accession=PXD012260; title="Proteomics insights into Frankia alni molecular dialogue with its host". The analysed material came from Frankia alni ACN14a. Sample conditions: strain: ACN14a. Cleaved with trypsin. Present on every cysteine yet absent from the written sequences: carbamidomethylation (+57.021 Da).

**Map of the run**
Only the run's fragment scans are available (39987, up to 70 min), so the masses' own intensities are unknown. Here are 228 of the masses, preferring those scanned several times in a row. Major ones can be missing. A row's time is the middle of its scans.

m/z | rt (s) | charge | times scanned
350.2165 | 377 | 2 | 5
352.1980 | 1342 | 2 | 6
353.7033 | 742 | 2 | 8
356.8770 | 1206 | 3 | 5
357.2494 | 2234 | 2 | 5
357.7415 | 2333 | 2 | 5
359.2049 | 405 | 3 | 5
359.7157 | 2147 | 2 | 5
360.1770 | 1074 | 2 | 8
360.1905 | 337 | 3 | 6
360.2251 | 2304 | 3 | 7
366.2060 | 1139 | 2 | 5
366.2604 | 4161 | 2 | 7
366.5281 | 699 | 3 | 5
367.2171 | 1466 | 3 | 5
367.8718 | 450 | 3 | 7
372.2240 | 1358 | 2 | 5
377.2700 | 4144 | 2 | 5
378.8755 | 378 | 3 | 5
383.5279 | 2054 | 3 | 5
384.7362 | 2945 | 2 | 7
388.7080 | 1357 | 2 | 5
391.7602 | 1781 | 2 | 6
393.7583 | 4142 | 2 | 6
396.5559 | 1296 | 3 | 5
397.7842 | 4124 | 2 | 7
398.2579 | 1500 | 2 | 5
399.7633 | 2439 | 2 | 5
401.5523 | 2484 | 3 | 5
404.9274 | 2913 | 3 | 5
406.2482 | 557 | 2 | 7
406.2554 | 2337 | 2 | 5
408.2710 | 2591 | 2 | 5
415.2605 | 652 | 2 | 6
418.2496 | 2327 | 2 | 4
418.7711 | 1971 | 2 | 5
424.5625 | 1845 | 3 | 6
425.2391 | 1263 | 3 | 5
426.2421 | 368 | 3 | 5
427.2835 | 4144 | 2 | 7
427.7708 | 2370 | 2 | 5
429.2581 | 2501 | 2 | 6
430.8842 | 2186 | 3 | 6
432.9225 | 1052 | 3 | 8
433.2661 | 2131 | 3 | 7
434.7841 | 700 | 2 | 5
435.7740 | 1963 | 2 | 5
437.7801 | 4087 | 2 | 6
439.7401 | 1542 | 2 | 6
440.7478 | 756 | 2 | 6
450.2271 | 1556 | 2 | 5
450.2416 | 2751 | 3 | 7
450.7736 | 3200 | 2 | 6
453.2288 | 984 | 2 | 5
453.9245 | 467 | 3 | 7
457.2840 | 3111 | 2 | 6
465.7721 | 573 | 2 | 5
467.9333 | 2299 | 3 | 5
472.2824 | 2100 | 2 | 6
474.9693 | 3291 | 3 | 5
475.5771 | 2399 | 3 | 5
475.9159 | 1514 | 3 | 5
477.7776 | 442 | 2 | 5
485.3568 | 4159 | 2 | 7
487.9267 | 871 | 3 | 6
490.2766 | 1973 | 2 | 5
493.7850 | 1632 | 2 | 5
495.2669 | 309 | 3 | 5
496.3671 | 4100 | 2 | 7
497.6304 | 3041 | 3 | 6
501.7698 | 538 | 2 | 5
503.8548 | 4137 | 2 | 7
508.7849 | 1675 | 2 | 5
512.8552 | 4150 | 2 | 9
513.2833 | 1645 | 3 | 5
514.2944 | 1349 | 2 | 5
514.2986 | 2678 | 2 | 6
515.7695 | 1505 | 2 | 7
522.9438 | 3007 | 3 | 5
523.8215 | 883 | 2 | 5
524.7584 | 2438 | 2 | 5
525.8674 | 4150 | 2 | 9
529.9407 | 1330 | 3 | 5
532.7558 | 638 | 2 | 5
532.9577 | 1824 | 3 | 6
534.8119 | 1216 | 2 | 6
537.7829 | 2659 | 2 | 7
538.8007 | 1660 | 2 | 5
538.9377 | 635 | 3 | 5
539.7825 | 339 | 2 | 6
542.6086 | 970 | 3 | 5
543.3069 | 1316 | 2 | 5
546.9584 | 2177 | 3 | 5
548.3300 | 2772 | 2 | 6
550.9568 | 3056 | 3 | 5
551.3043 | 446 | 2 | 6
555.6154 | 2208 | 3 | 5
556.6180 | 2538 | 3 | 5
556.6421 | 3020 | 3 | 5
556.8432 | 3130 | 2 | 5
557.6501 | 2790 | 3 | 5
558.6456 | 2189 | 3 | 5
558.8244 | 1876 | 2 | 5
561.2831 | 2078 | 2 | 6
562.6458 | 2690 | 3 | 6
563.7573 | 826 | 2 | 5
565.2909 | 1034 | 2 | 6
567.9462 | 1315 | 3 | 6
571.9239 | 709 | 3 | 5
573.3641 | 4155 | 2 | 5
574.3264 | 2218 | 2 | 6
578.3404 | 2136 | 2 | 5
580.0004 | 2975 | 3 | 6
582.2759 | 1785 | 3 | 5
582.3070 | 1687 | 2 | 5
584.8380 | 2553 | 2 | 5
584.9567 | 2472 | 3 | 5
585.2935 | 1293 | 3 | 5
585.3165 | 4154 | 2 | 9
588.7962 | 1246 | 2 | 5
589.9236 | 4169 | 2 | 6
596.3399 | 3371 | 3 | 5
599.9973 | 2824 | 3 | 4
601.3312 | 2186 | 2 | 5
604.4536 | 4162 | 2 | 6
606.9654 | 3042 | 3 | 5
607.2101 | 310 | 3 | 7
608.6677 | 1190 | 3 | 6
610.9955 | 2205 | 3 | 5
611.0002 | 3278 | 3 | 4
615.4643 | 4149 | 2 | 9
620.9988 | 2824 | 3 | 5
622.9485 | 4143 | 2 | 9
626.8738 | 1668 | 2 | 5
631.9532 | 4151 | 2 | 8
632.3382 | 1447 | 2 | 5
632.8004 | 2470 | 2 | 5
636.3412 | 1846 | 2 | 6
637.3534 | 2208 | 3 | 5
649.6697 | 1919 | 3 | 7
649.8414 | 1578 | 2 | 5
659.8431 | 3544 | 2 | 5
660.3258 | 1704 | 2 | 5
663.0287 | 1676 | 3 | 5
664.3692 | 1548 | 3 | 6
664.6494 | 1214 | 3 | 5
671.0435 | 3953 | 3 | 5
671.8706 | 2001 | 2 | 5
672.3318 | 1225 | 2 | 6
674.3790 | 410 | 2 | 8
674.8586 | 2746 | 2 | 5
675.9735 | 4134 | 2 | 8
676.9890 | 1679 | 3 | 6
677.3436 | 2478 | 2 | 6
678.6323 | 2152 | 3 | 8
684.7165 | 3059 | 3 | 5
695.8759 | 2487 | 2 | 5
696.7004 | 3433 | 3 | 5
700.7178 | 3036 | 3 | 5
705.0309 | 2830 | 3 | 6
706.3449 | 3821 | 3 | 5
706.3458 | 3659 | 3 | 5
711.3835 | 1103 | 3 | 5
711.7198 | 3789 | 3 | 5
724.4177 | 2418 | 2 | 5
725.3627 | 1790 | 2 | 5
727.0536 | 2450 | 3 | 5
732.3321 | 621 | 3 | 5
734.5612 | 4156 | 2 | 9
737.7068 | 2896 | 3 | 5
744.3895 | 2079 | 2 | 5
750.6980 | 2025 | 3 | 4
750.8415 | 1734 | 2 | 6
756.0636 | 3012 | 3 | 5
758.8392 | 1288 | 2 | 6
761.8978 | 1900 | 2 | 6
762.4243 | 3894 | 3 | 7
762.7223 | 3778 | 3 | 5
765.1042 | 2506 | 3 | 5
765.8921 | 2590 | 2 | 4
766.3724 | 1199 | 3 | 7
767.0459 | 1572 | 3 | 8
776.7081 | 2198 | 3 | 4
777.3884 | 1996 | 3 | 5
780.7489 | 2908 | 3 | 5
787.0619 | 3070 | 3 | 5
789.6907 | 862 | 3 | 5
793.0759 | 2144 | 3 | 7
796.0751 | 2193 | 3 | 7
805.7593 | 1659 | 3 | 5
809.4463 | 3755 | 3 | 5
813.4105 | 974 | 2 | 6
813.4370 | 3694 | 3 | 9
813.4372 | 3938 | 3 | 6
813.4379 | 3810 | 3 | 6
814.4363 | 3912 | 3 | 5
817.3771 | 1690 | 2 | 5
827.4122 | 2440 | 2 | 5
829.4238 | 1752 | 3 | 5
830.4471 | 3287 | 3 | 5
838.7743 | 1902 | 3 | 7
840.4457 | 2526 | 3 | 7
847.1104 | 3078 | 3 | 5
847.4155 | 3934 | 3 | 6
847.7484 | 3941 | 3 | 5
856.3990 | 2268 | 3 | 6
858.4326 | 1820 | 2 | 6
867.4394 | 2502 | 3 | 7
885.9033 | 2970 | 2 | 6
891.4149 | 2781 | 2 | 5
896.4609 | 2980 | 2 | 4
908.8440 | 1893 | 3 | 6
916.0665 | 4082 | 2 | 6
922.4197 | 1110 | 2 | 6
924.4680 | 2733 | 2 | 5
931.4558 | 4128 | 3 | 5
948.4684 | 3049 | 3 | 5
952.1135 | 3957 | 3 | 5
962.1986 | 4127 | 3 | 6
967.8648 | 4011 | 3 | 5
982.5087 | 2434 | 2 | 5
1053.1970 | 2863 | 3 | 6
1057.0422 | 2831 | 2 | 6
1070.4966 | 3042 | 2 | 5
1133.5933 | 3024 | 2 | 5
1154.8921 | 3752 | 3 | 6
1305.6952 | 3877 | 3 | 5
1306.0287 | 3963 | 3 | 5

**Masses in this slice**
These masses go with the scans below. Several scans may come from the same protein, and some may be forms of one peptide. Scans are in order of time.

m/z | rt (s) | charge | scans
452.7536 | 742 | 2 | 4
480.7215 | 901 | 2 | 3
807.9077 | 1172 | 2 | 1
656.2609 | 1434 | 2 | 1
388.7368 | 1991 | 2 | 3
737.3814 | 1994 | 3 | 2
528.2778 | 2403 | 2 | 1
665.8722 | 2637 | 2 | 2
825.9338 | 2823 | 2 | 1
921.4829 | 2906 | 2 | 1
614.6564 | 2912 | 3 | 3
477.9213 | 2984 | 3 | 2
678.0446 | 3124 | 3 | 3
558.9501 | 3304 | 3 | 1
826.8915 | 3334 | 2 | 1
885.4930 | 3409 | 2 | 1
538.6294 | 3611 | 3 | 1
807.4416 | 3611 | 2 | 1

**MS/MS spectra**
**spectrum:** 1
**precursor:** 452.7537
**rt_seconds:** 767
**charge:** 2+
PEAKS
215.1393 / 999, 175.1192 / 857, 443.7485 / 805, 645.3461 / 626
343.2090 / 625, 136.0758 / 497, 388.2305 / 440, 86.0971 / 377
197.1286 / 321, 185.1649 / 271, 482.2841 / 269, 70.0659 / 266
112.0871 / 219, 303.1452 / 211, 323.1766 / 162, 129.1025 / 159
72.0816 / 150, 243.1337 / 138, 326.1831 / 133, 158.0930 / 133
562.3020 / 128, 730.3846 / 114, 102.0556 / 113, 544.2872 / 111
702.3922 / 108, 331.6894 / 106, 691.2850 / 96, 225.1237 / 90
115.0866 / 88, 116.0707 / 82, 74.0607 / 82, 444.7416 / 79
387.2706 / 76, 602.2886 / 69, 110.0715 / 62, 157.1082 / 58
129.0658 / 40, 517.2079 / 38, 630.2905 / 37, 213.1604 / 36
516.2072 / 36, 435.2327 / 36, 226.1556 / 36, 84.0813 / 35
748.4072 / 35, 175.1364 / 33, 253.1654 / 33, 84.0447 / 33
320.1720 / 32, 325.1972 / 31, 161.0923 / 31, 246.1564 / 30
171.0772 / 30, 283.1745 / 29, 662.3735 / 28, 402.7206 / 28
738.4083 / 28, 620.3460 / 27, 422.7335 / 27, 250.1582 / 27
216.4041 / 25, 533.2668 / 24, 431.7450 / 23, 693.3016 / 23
Fragment ions: 70.0659 imm P, 84.0447 imm E-H2O, 86.0971 imm L/I, 102.0556 a1, 112.0871 imm R-NH3, 136.0758 imm Y, 157.1082 y1-H2O, 158.0930 y1-NH3, 175.1192 y1, 215.1393 a2, 225.1237 b2-H2O, 243.1337 b2, 246.1564 y2, 250.1582 y4++, 320.1720 YR internal, 323.1766 y5-NH3++, 325.1972 y3-H2O, 326.1831 y3-NH3, 331.6894 y5++, 343.2090 y3, 388.2305 y6++, 443.7485 precursor-H2O++, 482.2841 y4-NH3, 544.2872 b4-H2O, 562.3020 b4, 645.3461 y5-NH3, 662.3735 y5, 702.3922 a6, 730.3846 b6
Best hit: EIYRPAR
How sure: 99%

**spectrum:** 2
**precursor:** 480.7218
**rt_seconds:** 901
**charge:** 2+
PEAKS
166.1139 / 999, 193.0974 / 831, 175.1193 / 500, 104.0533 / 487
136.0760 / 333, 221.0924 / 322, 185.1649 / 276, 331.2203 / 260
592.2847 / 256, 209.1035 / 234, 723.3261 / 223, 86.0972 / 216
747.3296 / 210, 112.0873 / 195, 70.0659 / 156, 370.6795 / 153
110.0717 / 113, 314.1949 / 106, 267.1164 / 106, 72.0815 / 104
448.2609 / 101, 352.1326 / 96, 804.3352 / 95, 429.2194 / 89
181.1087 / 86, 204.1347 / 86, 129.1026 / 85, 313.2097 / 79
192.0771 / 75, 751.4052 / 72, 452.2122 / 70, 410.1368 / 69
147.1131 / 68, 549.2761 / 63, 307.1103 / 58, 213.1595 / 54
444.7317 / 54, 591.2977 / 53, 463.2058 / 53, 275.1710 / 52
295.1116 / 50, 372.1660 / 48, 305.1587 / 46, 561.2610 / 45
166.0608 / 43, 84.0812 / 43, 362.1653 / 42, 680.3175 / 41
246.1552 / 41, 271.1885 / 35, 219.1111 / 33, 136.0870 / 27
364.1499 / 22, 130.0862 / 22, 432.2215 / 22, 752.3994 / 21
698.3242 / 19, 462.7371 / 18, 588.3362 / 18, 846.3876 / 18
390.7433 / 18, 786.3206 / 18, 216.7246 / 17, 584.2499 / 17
Fragment ions: 104.0533 imm M, 112.0873 imm R-NH3, 136.0760 imm Y, 175.1193 y1, 193.0974 a2, 221.0924 b2, 267.1164 YM-CO internal, 295.1116 YM internal, 305.1587 y4++, 313.2097 y2-H2O, 314.1949 y2-NH3, 331.2203 y2, 352.1326 b3, 362.1653 y5-NH3++, 370.6795 y5++, 410.1368 MYD internal, 429.2194 y3-NH3, 452.2122 y6++, 591.2977 y4-H2O, 592.2847 y4-NH3, 723.3261 y5-NH3, 786.3206 b6
Best hit: GYMYDRR
How sure: 99%

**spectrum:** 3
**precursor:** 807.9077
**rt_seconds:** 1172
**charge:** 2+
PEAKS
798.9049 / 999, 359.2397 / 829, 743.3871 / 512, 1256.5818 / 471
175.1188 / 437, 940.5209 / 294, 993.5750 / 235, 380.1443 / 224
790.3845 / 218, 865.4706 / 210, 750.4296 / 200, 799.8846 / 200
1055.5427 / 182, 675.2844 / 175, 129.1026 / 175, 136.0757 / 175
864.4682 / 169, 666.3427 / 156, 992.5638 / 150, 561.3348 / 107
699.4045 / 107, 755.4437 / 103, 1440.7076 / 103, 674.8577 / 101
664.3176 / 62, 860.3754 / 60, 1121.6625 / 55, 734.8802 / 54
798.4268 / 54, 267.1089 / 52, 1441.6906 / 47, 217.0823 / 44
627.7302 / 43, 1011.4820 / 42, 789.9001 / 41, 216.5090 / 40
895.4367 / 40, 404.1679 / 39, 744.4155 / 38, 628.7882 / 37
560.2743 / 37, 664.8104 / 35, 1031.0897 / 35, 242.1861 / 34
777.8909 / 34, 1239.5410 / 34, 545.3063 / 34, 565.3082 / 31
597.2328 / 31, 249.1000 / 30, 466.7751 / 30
Fragment ions: 175.1188 y1, 249.1000 b2-H2O, 267.1089 b2, 359.2397 y3, 404.1679 b3, 545.3063 y5, 560.2743 b4, 628.7882 b11++, 664.3176 b12++, 666.3427 y12-NH3++, 674.8577 y12++, 675.2844 b5, 734.8802 y13-NH3++, 743.3871 y13++, 755.4437 y7, 798.9049 precursor-H2O++, 860.3754 b7, 940.5209 y9, 1055.5427 y10, 1239.5410 b11-NH3, 1256.5818 b11, 1440.7076 b13
Best hit: EHHRDGQPLADALR
How sure: 99%

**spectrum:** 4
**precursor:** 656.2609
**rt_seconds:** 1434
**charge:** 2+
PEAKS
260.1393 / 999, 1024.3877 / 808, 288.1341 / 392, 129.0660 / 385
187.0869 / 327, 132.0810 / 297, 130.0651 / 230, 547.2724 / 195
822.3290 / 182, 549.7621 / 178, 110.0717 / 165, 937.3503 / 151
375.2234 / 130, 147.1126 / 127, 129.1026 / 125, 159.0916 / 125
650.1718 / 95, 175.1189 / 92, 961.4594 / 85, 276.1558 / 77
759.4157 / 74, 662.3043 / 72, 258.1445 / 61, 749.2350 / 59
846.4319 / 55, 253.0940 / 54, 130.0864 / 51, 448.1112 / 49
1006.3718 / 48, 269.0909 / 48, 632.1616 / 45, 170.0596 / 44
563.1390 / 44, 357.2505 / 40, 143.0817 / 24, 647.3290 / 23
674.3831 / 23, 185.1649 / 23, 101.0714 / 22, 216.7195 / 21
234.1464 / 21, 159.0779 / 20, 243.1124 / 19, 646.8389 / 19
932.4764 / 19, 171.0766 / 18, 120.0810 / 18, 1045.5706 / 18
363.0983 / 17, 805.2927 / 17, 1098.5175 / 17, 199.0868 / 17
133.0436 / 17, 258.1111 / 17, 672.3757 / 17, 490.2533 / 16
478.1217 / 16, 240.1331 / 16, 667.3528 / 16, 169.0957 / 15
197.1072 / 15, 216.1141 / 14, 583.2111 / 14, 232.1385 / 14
Fragment ions: 129.1026 y1-H2O, 130.0864 y1-NH3, 133.0436 imm C(cam), 147.1126 y1, 159.0916 imm W, 258.1445 y2-H2O, 260.1393 a2, 276.1558 y2, 288.1341 b2, 363.0983 SDC internal, 375.2234 y3, 448.1112 DCDG internal, 478.1217 SDCD internal, 490.2533 y4, 547.2724 y5, 662.3043 y6, 822.3290 y7, 937.3503 y8, 1006.3718 y9-H2O, 1024.3877 y9
Best hit: TWSDCDGDVEK
How sure: 99%

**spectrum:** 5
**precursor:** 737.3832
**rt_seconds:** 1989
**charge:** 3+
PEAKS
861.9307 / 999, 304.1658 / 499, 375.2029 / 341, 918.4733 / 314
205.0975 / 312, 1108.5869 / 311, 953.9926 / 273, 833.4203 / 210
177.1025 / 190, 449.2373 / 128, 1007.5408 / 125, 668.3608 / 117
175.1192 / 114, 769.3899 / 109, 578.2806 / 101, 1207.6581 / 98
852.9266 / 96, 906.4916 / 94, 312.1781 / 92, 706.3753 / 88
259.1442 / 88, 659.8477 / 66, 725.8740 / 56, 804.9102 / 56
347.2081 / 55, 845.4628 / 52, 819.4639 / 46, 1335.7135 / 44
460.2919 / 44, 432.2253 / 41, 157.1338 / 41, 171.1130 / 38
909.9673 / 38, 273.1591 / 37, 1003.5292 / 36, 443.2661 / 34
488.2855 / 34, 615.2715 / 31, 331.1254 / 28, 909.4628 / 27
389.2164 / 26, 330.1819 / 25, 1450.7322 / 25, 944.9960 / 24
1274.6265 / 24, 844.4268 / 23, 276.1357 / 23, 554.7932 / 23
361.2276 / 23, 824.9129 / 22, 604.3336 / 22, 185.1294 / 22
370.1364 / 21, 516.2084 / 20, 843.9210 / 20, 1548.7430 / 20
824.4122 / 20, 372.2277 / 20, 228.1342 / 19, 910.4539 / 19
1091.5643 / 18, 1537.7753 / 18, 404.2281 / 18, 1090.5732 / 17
Fragment ions: 157.1338 AI-CO internal, 171.1130 VA internal, 175.1192 y1, 177.1025 a2, 185.1294 AI internal, 205.0975 b2, 228.1342 QV internal, 304.1658 b3, 312.1781 y2, 331.1254 SDQ internal, 347.2081 a4, 375.2029 b4, 449.2373 y3, 460.2919 a5, 488.2855 b5, 554.7932 y9++, 578.2806 y4, 604.3336 y10++, 659.8477 y11-NH3++, 668.3608 y11++, 706.3753 y5, 725.8740 y12++, 769.3899 y13++, 804.9102 y14++, 819.4639 y6, 824.4122 y15-H2O++, 824.9129 y15-NH3++, 833.4203 y15++, 852.9266 y16-H2O++, 861.9307 y16++, 906.4916 y7, 909.4628 y17-H2O++, 909.9673 y17-NH3++, 918.4733 y17++, 953.9926 y18++, 1003.5292 y19++, 1007.5408 y8, 1090.5732 y9-H2O, 1091.5643 y9-NH3, 1108.5869 y9, 1207.6581 y10, 1335.7135 y11, 1450.7322 y12, 1537.7753 y13
Best hit: GFVAIGGASDQVTTSLKEHHR
How sure: 99%

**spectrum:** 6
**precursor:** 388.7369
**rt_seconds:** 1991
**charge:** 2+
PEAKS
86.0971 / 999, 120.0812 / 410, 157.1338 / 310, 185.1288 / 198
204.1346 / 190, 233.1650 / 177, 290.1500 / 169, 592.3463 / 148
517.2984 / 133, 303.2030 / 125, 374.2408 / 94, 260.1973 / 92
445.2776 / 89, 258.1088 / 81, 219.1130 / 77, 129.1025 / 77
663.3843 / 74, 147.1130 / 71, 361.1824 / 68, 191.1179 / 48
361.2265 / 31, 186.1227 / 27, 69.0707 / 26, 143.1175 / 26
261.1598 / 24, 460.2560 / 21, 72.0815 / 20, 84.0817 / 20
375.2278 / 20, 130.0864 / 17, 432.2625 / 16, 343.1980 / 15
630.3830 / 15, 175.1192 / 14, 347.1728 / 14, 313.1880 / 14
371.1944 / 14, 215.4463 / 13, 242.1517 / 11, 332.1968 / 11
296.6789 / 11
Fragment ions: 72.0815 imm V, 84.0817 imm K-NH3, 86.0971 imm L/I, 120.0812 imm F, 129.1025 y1-H2O, 130.0864 y1-NH3, 147.1130 y1, 157.1338 a2, 185.1288 b2, 186.1227 y2-H2O, 191.1179 AF-CO internal, 204.1346 y2, 219.1130 AF internal, 242.1517 AAV internal, 290.1500 AFA internal, 296.6789 y6++, 303.2030 y3, 332.1968 b3, 374.2408 y4, 445.2776 y5, 592.3463 y6, 663.3843 y7
Best hit: IAFAAVGK
How sure: 99%

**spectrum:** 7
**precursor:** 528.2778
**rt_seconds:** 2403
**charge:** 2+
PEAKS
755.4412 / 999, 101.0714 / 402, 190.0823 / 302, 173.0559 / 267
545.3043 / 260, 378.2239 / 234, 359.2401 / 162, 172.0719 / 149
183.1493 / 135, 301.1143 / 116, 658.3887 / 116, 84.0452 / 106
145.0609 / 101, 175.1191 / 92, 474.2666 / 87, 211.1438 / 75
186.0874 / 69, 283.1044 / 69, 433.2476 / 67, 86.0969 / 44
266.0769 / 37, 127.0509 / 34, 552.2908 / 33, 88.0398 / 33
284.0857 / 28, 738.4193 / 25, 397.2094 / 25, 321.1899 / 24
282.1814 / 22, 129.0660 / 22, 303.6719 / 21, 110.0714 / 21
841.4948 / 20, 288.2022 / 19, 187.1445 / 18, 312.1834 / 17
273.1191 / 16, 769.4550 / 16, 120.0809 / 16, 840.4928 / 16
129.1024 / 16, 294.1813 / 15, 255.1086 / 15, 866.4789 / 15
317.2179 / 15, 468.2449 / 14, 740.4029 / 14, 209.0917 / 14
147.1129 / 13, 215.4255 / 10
Compared with scan 3, the neutral mass is about 559.26 Da lighter. Shared peaks include scan 3's y1, y3, y5 and y7. Shifted by that mass: that scan's b7 to 301.1143 (b3 here).
Fragment ions: 84.0452 imm Q-NH3, 86.0969 imm L/I, 88.0398 a1, 101.0714 imm Q, 145.0609 a2, 173.0559 b2, 175.1191 y1, 183.1493 PL-CO internal, 186.0874 GQ internal, 211.1438 PL internal, 273.1191 a3, 282.1814 PLA internal, 283.1044 b3-H2O, 284.0857 b3-NH3, 288.2022 y2, 301.1143 b3, 359.2401 y3, 378.2239 y7++, 397.2094 PLAD internal, 433.2476 y8-H2O++, 468.2449 PLADA internal, 474.2666 y4, 545.3043 y5, 658.3887 y6, 738.4193 y7-NH3, 755.4412 y7, 866.4789 y8-NH3
Best hit: DGQPLADALR
How sure: 99%

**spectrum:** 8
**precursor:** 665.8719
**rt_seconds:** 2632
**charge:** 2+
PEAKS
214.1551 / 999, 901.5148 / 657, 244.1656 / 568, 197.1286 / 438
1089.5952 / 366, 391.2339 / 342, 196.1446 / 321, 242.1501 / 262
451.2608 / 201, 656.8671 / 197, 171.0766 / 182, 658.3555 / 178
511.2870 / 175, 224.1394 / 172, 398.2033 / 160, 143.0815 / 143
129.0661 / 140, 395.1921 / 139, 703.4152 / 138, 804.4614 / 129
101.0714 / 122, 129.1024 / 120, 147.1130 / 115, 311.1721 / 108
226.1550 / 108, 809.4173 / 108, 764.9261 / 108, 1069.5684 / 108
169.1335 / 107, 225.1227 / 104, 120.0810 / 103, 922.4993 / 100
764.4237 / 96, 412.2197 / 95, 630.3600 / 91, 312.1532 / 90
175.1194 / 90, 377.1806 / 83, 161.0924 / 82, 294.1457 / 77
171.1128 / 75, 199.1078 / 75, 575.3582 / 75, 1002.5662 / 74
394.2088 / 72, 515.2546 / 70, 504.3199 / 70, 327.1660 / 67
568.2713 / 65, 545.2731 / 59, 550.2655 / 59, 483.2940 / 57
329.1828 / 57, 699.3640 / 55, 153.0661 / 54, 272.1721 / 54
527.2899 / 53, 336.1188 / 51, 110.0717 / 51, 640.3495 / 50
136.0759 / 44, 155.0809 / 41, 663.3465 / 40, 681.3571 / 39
Fragment ions: 101.0714 a1, 120.0810 imm F, 129.0661 GA internal, 129.1024 y1-H2O, 143.0815 AA internal, 147.1130 y1, 171.1128 TP-CO internal, 199.1078 TP internal, 214.1551 a2, 224.1394 b2-H2O, 225.1227 b2-NH3, 226.1550 y2-H2O, 242.1501 b2, 244.1656 y2, 311.1721 b3-H2O, 312.1532 b3-NH3, 327.1660 PTGA internal, 329.1828 b3, 391.2339 y3, 398.2033 PTGAA internal, 412.2197 b4-H2O, 451.2608 y9++, 504.3199 y4, 511.2870 PTGAAI internal, 575.3582 y5, 656.8671 precursor-H2O++, 703.4152 y7, 804.4614 y8, 809.4173 b9-H2O, 901.5148 y9, 922.4993 b10-H2O, 1002.5662 y10, 1069.5684 b11-H2O, 1089.5952 y11
Best hit: QISTPTGAAIFPK
How sure: 99%

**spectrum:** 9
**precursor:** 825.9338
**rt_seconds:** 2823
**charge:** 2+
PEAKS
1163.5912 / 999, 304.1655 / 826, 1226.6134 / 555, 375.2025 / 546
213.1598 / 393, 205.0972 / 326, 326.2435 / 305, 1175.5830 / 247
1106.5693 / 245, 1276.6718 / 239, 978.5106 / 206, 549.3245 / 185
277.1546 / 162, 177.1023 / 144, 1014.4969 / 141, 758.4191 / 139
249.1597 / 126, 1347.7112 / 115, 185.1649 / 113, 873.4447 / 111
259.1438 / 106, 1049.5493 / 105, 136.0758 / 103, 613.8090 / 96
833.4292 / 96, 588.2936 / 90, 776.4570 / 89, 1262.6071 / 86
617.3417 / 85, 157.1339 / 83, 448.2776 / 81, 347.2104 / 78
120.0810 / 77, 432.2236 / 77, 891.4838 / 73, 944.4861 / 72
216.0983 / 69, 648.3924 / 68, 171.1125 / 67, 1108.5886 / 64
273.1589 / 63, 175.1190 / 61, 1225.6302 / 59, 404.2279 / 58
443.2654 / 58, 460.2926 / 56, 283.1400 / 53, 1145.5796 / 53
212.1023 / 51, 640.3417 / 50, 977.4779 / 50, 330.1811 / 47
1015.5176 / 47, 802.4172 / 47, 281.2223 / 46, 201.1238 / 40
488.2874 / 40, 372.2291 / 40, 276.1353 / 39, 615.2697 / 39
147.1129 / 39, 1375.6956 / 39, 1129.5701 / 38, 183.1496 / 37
Compared with scan 5, the neutral mass is about 559.27 Da lighter. Recurring here: scan 5's b2, b3, b4 and b5. Moved by the same mass: scan 5's y8 to 448.2776 (y4 here), y9 to 549.3245 (y5 here), y10 to 648.3924 (y6 here), y11 to 776.4570 (y7 here), y13 to 978.5106 (y9 here).
Fragment ions: 120.0810 imm F, 147.1129 y1, 171.1125 VA internal, 177.1023 a2, 201.1238 VT internal, 205.0972 b2, 216.0983 GAS internal, 304.1655 b3, 347.2104 a4, 375.2025 b4, 448.2776 y4, 460.2926 a5, 488.2874 b5, 549.3245 y5, 648.3924 y6, 776.4570 y7, 891.4838 y8, 978.5106 y9, 1049.5493 y10, 1106.5693 y11, 1145.5796 y12-H2O, 1163.5912 y12, 1276.6718 y13, 1347.7112 y14
Best hit: GFVAIGGASDQVTTSLK
How sure: 90%
Looks chimeric with: LYLSPTGSPNAFATGR [z=2] - 175.1190 y1, 277.1546 b2, 404.2279 y4, 833.4292 y8, 977.4779 y10, 1175.5830 y12, 1262.6071 y13, 1375.6956 y14

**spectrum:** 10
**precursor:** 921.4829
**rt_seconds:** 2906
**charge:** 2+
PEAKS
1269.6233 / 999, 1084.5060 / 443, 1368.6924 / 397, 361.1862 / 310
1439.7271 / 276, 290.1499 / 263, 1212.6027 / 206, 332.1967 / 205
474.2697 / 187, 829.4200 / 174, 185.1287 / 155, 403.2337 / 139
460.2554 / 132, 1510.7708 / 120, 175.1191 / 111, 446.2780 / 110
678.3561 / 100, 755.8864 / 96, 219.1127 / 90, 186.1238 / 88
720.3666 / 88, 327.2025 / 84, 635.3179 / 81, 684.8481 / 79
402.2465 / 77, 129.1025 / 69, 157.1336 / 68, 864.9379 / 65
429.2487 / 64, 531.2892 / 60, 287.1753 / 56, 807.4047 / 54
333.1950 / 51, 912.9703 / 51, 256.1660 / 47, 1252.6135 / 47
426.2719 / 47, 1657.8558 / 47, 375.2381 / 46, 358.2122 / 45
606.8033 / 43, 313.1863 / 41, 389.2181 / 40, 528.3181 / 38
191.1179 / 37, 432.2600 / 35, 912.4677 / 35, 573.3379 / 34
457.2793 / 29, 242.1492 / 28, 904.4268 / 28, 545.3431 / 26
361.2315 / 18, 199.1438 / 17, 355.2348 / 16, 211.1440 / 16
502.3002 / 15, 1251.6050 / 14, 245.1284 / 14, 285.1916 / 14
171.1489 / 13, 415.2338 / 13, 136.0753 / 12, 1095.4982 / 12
Compared with scan 6, the neutral mass is about 1065.49 Da heavier. Shared peaks include scan 6's b2 and b3. Moved by the same mass: that scan's y1 to 1212.6027 (y9 here), y2 to 1269.6233 (y10 here), y3 to 1368.6924 (y11 here), y4 to 1439.7271 (y12 here), y5 to 1510.7708 (y13 here).
Fragment ions: 136.0753 imm Y, 157.1336 a2, 175.1191 y1, 185.1287 b2, 186.1238 GK internal, 191.1179 AF-CO internal, 219.1127 AF internal, 242.1492 AAV internal, 285.1916 VGK internal, 290.1499 AFA internal, 332.1967 b3, 361.1862 AFAA internal, 375.2381 a4, 389.2181 FAAV internal, 402.2465 y3, 403.2337 b4, 446.2780 a5, 474.2697 b5, 531.2892 y4, 545.3431 a6, 573.3379 b6, 606.8033 y9++, 635.3179 y10++, 678.3561 y5, 684.8481 y11++, 720.3666 y12++, 755.8864 y13++, 807.4047 y6, 829.4200 y14++, 864.9379 y15++, 912.4677 precursor-H2O++, 912.9703 precursor-NH3++, 1084.5060 y8, 1212.6027 y9, 1251.6050 y10-H2O, 1269.6233 y10, 1368.6924 y11, 1439.7271 y12, 1510.7708 y13
Best hit: IAFAAVGKYNEFENLR
How sure: 99%

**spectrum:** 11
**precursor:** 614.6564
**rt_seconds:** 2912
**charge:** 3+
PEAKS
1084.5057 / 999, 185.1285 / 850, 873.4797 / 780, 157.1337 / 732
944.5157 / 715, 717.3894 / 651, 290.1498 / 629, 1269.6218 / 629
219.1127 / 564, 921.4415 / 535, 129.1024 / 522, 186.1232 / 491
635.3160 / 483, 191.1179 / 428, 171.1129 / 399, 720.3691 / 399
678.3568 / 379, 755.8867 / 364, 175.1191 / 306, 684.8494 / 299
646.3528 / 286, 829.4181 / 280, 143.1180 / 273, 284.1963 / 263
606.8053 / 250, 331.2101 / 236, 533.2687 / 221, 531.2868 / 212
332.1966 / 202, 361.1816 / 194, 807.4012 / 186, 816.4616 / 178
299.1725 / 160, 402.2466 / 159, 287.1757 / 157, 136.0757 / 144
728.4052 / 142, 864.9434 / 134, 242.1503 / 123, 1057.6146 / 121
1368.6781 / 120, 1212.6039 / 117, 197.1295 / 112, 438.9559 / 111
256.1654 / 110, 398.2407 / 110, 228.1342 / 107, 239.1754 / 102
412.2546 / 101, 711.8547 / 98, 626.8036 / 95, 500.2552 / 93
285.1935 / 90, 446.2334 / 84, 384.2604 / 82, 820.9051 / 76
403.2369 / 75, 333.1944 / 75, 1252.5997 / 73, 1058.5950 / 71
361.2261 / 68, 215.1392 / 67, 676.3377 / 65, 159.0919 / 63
Same neutral mass as scan 10, in a different charge state and at about the same time. The peaks in common include scan 10's y9++, y10, y10++, y11++, y12++, y13++, y14++ and y15++.
Fragment ions: 136.0757 imm Y, 143.1180 AV-CO internal, 157.1337 a2, 171.1129 AV internal, 175.1191 y1, 185.1285 b2, 186.1232 GK internal, 191.1179 AF-CO internal, 219.1127 AF internal, 228.1342 NL internal, 242.1503 AAV internal, 285.1935 VGK internal, 290.1498 AFA internal, 299.1725 AAVG internal, 332.1966 b3, 402.2466 y3, 403.2369 b4, 531.2868 y4, 606.8053 y9++, 626.8036 y10-NH3++, 635.3160 y10++, 676.3377 y11-NH3++, 678.3568 y5, 684.8494 y11++, 711.8547 b13-H2O++, 720.3691 y12++, 755.8867 y13++, 807.4012 y6, 820.9051 y14-NH3++, 829.4181 y14++, 864.9434 y15++, 921.4415 y7, 1084.5057 y8, 1212.6039 y9, 1252.5997 y10-NH3, 1269.6218 y10
Best hit: IAFAAVGKYNEFENLR
How sure: 99%

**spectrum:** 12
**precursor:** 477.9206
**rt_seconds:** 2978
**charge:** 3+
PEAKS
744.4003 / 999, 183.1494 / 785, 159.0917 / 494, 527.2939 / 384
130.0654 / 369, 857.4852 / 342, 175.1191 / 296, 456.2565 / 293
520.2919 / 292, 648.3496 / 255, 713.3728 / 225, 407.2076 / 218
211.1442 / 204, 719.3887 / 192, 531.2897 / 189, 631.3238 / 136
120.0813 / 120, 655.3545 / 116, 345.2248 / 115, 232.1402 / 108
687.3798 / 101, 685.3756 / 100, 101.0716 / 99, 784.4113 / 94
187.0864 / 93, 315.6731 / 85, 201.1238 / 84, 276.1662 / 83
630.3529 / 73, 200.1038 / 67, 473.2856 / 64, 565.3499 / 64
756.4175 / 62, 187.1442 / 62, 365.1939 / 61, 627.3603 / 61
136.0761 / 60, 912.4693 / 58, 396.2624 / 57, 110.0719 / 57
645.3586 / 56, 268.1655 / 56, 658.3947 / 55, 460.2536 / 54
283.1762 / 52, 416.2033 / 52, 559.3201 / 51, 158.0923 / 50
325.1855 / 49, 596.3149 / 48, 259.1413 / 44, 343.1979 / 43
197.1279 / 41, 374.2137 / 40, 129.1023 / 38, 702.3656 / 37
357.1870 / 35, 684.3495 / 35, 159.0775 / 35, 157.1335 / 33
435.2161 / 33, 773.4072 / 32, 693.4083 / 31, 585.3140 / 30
Fragment ions: 101.0716 imm Q, 158.0923 y1-NH3, 159.0917 imm W, 175.1191 y1, 259.1413 y2-NH3, 276.1662 y2, 315.6731 y5-H2O++, 357.1870 b6++, 407.2076 y3, 456.2565 b4, 520.2919 y4, 527.2939 b5, 631.3238 y5-NH3, 648.3496 y5, 685.3756 a6, 702.3656 y6-NH3, 713.3728 b6, 719.3887 y6, 756.4175 a7, 784.4113 b7, 912.4693 b8
Best hit: RIADAWAQLMTR
How sure: 99%

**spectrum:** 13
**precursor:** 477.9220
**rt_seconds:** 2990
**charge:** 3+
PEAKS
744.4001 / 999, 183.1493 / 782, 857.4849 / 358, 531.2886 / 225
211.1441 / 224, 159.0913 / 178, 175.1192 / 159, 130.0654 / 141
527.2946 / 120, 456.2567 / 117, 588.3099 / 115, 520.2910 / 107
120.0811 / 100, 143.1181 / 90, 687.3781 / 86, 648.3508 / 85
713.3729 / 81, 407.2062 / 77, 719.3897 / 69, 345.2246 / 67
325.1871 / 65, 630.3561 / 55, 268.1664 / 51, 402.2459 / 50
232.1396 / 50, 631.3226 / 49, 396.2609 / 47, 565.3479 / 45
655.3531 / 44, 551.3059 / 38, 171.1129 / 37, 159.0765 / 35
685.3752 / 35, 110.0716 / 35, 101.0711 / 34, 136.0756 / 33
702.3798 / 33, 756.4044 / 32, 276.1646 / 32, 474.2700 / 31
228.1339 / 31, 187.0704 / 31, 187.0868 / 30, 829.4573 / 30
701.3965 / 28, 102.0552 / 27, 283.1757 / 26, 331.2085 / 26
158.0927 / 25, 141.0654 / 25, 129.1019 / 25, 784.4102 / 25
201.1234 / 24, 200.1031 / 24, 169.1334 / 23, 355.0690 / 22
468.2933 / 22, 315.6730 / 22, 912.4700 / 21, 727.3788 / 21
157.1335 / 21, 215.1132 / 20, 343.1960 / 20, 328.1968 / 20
The same precursor as scan 12 and at about the same time. Shared peaks include that scan's b7, b8, y1, y2, y3, y4, y5 and y6.
Fragment ions: 101.0711 imm Q, 158.0927 y1-NH3, 159.0913 imm W, 175.1192 y1, 276.1646 y2, 315.6730 y5-H2O++, 407.2062 y3, 456.2567 b4, 520.2910 y4, 527.2946 b5, 631.3226 y5-NH3, 648.3508 y5, 685.3752 a6, 713.3729 b6, 719.3897 y6, 784.4102 b7, 912.4700 b8
Best hit: RIADAWAQLMTR
How sure: 99%
Looks chimeric with: AVGFVQGAIGEAVGR [z=3] - 171.1129 b2, 228.1339 b3, 232.1396 y2, 331.2085 y3, 402.2459 y4, 474.2700 b5, 531.2886 y5, 588.3099 y6, 701.3965 y7, 829.4573 y9

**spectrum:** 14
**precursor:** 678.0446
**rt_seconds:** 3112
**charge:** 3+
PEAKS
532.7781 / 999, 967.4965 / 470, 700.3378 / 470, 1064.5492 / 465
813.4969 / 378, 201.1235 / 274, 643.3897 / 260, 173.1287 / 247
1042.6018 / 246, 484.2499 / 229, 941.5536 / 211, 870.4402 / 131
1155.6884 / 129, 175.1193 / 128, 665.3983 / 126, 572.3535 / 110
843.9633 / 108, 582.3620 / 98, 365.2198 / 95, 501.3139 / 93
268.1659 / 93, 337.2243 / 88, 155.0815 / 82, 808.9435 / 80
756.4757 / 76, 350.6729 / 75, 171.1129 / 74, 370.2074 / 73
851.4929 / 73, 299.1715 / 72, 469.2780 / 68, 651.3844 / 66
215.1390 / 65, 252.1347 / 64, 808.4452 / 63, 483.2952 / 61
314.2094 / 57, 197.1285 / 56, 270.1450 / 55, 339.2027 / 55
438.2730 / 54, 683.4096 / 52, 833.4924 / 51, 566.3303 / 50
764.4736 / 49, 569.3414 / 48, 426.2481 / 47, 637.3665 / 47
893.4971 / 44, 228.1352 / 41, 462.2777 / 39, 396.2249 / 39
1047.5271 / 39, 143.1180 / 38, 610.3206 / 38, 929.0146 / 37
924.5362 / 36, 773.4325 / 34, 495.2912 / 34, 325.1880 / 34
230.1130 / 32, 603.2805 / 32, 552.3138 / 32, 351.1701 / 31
Fragment ions: 143.1180 a2, 155.0815 PG internal, 171.1129 b2, 173.1287 TV-CO internal, 175.1193 y1, 197.1285 VP internal, 201.1235 TV internal, 215.1390 LT internal, 228.1352 VQ internal, 252.1347 PPG internal, 268.1659 PGL internal, 299.1715 AVQ internal, 314.2094 LTV internal, 339.2027 LPQ internal, 350.6729 y6++, 365.2198 PPGL internal, 370.2074 AVQA internal, 396.2249 GLPQ internal, 469.2780 b5, 484.2499 y9++, 532.7781 y10++, 582.3620 b6, 603.2805 y5, 665.3983 b7-H2O, 683.4096 b7, 700.3378 y6, 764.4736 b8-H2O, 808.9435 y16-H2O++, 851.4929 b9-H2O, 870.4402 y8, 967.4965 y9, 1047.5271 y10-NH3, 1064.5492 y10
Best hit: VAVQALTVSVPPGLPQNGER
How sure: 99%

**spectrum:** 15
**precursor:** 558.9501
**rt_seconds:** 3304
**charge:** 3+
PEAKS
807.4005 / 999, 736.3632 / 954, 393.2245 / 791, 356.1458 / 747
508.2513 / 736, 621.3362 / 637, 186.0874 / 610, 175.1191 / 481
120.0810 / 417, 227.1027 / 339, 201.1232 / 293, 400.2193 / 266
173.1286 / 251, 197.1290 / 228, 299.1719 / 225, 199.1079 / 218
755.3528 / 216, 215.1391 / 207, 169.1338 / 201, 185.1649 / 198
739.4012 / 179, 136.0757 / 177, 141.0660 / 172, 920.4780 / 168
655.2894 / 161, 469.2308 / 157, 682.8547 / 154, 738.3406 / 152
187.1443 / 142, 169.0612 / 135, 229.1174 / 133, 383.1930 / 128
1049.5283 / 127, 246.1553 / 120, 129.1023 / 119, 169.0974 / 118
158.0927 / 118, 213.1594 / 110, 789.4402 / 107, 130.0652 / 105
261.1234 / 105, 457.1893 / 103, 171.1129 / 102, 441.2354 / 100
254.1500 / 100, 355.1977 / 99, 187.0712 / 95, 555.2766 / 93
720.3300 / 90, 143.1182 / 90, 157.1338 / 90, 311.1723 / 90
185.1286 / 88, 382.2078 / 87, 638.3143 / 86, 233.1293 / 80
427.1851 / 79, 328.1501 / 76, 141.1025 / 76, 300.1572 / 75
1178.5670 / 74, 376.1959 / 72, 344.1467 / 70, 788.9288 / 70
Fragment ions: 120.0810 imm F, 157.1338 IA-CO internal, 158.0927 a2, 169.0612 b2-NH3, 171.1129 TP-CO internal, 175.1191 y1, 185.1286 IA internal, 186.0874 b2, 187.0712 AD internal, 187.1443 LT-CO internal, 197.1290 LT-H2O internal, 199.1079 TP internal, 201.1232 DL-CO internal, 215.1391 LT internal, 227.1027 PE internal, 229.1174 DL internal, 246.1553 y2, 299.1719 b3, 300.1572 IAD internal, 311.1723 y5++, 328.1501 TPE internal, 344.1467 DLD internal, 356.1458 PEE internal, 376.1959 y3-NH3, 382.2078 b4-H2O, 383.1930 b4-NH3, 393.2245 y3, 400.2193 b4, 441.2354 LTPE internal, 469.2308 PEEI internal, 508.2513 y4, 621.3362 y5, 638.3143 y11++, 655.2894 PEEIAD internal, 736.3632 y6, 755.3528 b7, 807.4005 y7, 920.4780 y8, 1049.5283 y9, 1178.5670 y10
Best hit: ANLTPEEIADLDFAR
How sure: 99%

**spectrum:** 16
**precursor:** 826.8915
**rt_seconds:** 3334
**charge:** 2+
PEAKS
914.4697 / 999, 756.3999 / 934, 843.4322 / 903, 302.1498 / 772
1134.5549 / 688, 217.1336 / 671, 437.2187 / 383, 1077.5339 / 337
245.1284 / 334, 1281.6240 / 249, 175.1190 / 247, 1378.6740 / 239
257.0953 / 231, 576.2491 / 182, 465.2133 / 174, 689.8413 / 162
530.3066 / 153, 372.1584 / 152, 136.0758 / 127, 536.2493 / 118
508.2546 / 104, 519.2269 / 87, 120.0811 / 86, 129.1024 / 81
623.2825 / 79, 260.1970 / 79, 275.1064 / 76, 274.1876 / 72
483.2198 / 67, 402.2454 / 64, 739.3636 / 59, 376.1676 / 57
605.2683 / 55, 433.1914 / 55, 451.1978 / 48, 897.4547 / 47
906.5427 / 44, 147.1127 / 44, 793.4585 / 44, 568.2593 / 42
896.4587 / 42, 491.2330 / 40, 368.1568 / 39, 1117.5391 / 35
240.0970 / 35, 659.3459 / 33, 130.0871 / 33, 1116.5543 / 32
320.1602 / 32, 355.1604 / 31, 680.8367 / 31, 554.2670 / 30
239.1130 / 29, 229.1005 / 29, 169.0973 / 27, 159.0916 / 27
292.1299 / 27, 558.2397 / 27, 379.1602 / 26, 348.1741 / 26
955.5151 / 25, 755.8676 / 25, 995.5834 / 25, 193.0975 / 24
Fragment ions: 120.0811 imm F, 136.0758 imm Y, 175.1190 y1, 217.1336 PF-CO internal, 229.1005 MP internal, 245.1284 PF internal, 257.0953 b2-H2O, 274.1876 y2, 275.1064 b2, 292.1299 GYA internal, 302.1498 PFG internal, 355.1604 PEQ internal, 372.1584 b3, 376.1676 MPF internal, 379.1602 GYAS internal, 402.2454 y3, 433.1914 MPFG internal, 465.2133 PFGY internal, 483.2198 PEQQ internal, 491.2330 a4, 519.2269 b4, 530.3066 y4, 536.2493 PFGYA internal, 558.2397 b5-H2O, 576.2491 b5, 623.2825 PFGYAS internal, 659.3459 y5, 680.8367 y12-H2O++, 689.8413 y12++, 756.3999 y6, 843.4322 y7, 896.4587 y8-H2O, 897.4547 y8-H2O 13C, 914.4697 y8, 1077.5339 y9, 1134.5549 y10, 1281.6240 y11, 1378.6740 y12
Best hit: [+42.0106]-TMPFGYASPEQQVR
How sure: 99%

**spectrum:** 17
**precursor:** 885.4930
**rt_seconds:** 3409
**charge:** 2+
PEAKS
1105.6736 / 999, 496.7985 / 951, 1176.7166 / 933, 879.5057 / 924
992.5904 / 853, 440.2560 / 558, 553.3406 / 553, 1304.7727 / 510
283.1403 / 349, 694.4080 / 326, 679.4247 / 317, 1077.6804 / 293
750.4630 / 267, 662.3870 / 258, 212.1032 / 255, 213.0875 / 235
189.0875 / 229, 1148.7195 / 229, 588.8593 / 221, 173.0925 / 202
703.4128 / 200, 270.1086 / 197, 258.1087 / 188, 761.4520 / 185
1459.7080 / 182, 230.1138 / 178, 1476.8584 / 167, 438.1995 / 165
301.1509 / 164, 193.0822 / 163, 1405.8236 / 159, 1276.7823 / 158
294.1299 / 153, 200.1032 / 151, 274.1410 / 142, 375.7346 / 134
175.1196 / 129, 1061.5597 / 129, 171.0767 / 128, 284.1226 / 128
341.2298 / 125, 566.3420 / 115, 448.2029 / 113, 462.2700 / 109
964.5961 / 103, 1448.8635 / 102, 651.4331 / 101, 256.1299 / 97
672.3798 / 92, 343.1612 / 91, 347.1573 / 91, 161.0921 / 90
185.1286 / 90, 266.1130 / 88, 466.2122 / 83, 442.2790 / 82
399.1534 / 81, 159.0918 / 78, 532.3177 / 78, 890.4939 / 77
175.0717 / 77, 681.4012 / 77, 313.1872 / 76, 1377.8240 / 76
Fragment ions: 161.0921 TS-CO internal, 171.0767 TS-H2O internal, 173.0925 TA internal, 175.0717 y2-H2O, 189.0875 TS internal, 193.0822 y2, 200.1032 AQ internal, 212.1032 QT-H2O internal, 230.1138 QT internal, 256.1299 TAT-H2O internal, 274.1410 TAT internal, 283.1403 AQT-H2O internal, 294.1299 y3, 301.1509 AQT internal, 313.1872 LAQ internal, 341.2298 b3, 347.1573 y4-H2O, 440.2560 b9++, 448.2029 y5-H2O, 466.2122 y5, 496.7985 b10++, 553.3406 b11++, 566.3420 b6, 588.8593 b12++, 651.4331 a7, 679.4247 b7, 694.4080 b14-H2O++, 703.4128 b14++, 750.4630 b8, 879.5057 b9, 964.5961 a10, 992.5904 b10, 1077.6804 a11, 1105.6736 b11, 1148.7195 a12, 1176.7166 b12, 1276.7823 a13, 1304.7727 b13, 1377.8240 a14, 1405.8236 b14, 1448.8635 a15, 1476.8584 b15
Best hit: RIAGPALAELLAQTATSS
How sure: 99%
Looks chimeric with: LAPGDPAPDFTLPDADGNEVSLSSLR [z=3] - 175.1196 y1, 185.1286 b2, 462.2700 y4, 662.3870 y6, 761.4520 y7, 890.4939 y8, 1061.5597 y10, 1459.7080 y14

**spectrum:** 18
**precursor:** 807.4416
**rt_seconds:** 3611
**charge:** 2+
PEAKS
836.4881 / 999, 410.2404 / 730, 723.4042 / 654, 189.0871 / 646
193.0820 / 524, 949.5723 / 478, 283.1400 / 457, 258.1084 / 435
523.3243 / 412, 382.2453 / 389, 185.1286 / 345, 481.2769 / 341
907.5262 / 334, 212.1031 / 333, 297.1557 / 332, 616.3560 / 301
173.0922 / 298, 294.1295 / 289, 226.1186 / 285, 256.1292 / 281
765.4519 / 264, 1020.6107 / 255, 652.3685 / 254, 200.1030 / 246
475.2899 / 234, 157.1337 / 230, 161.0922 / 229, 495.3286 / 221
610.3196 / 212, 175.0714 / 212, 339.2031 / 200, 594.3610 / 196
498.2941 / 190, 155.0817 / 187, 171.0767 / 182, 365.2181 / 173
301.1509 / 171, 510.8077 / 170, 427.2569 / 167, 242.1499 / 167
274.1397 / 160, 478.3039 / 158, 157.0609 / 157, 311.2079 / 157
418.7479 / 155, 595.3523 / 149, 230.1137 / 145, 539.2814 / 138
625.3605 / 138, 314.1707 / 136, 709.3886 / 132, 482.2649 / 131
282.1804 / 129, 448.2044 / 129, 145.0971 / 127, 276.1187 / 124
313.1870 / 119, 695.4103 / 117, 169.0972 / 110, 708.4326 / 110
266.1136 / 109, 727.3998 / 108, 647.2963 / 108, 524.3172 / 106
Compared with scan 17, this peptide measures about 156.10 Da lighter. The peaks in common include that scan's y2 and y3. Moved by the same mass: that scan's b3 to 185.1286 (b2 here), b6 to 410.2404 (b5 here), b7 to 523.3243 (b6 here), b8 to 594.3610 (b7 here), b9 to 723.4042 (b8 here).
Fragment ions: 157.1337 a2, 175.0714 y2-H2O, 185.1286 b2, 193.0820 y2, 226.1186 AGP internal, 242.1499 b3, 256.1292 TAT-H2O internal, 274.1397 TAT internal, 276.1187 y3-H2O, 282.1804 PAL internal, 283.1400 AQT-H2O internal, 294.1295 y3, 297.1557 AGPA internal, 301.1509 AQT internal, 311.2079 a4, 313.1870 LAQ internal, 314.1707 LAE internal, 339.2031 b4, 382.2453 a5, 410.2404 b5, 427.2569 LAEL internal, 448.2044 y5-H2O, 482.2649 PALAE internal, 495.3286 a6, 523.3243 b6, 594.3610 b7, 647.2963 y7-H2O, 695.4103 a8, 723.4042 b8, 836.4881 b9, 949.5723 b10, 1020.6107 b11
Best hit: IAGPALAELLAQTATSS
How sure: 99%

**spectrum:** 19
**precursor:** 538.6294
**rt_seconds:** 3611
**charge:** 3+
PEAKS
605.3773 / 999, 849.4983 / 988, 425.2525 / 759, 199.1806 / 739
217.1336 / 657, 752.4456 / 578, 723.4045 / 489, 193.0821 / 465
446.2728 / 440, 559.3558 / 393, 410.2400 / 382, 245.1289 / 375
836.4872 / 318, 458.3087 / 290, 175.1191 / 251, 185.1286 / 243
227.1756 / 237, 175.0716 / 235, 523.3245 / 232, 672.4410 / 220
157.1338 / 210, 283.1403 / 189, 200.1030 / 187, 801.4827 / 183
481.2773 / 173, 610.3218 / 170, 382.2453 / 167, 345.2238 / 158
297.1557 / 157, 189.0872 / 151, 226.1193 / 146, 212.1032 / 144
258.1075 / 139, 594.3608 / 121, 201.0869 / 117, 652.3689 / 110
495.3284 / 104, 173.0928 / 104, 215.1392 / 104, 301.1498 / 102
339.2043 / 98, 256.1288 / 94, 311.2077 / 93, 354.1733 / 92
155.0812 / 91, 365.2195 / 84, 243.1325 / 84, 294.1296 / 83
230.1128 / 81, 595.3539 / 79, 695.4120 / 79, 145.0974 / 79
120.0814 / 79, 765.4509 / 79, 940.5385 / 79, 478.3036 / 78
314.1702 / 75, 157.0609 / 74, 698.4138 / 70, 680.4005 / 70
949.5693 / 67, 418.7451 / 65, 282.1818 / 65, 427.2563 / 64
The same neutral mass as scan 18, at another charge and at about the same time. Recurring here: that scan's b5, b6, b7, b8, b9, b10, y2 and y3.
Fragment ions: 157.1338 a2, 175.0716 y2-H2O, 185.1286 b2, 193.0821 y2, 226.1193 AGP internal, 282.1818 PAL internal, 283.1403 AQT-H2O internal, 294.1296 y3, 297.1557 AGPA internal, 301.1498 AQT internal, 311.2077 a4, 314.1702 LAE internal, 339.2043 b4, 382.2453 a5, 410.2400 b5, 427.2563 LAEL internal, 495.3284 a6, 523.3245 b6, 594.3608 b7, 695.4120 a8, 723.4045 b8, 836.4872 b9, 949.5693 b10
Best hit: IAGPALAELLAQTATSS
How sure: 99%
Looks chimeric with: EKVLDLLELITGLR [z=3] - 175.1191 y1, 345.2238 y3, 446.2728 y4, 559.3558 y5, 672.4410 y6, 698.4138 b6, 801.4827 y7, 940.5385 b8

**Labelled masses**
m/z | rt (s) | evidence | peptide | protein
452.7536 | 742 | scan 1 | EIYRPAR | Epoxide hydrolase (Q0RJC9)
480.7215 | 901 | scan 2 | GYMYDRR | prcA
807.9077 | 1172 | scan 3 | EHHRDGQPLADALR | prcA
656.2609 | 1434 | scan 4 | TWSDCDGDVEK | Epoxide hydrolase (Q0RJC9)
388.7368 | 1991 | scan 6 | IAFAAVGK | prcA
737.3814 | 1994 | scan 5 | GFVAIGGASDQVTTSLKEHHR | prcA
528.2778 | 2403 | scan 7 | DGQPLADALR | prcA
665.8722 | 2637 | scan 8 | QISTPTGAAIFPK | Epoxide hydrolase (Q0RJC9)
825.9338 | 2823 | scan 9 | GFVAIGGASDQVTTSLK | prcA
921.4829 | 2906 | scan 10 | IAFAAVGKYNEFENLR | prcA
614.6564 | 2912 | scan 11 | IAFAAVGKYNEFENLR | prcA
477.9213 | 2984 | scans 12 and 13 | RIADAWAQLMTR | Epoxide hydrolase (Q0RJC9)
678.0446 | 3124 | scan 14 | VAVQALTVSVPPGLPQNGER | prcA
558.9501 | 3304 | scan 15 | ANLTPEEIADLDFAR | Epoxide hydrolase (Q0RJC9)
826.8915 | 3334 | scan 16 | [+42.0106]-TMPFGYASPEQQVR | prcA
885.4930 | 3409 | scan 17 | RIAGPALAELLAQTATSS | prcA
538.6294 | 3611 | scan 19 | IAGPALAELLAQTATSS | prcA
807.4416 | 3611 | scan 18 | IAGPALAELLAQTATSS | prcA

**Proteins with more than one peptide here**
- Scans 1, 4, 8, 12, 13 and 15: 5 peptides of Epoxide hydrolase (FRAAL3740, Q0RJC9). These scans cover residues 159-170, 218-232, 273-283 and 325-344 of its 387 residues.
- Scans 2, 3, 5, 6, 7, 9, 10, 11, 14, 16, 17, 18 and 19: 11 peptides of Proteasome subunit alpha (prcA, Q0RLT6). These scans cover residues 2-15, 61-76, 87-93, 151-201 and 224-241 of its 241 residues.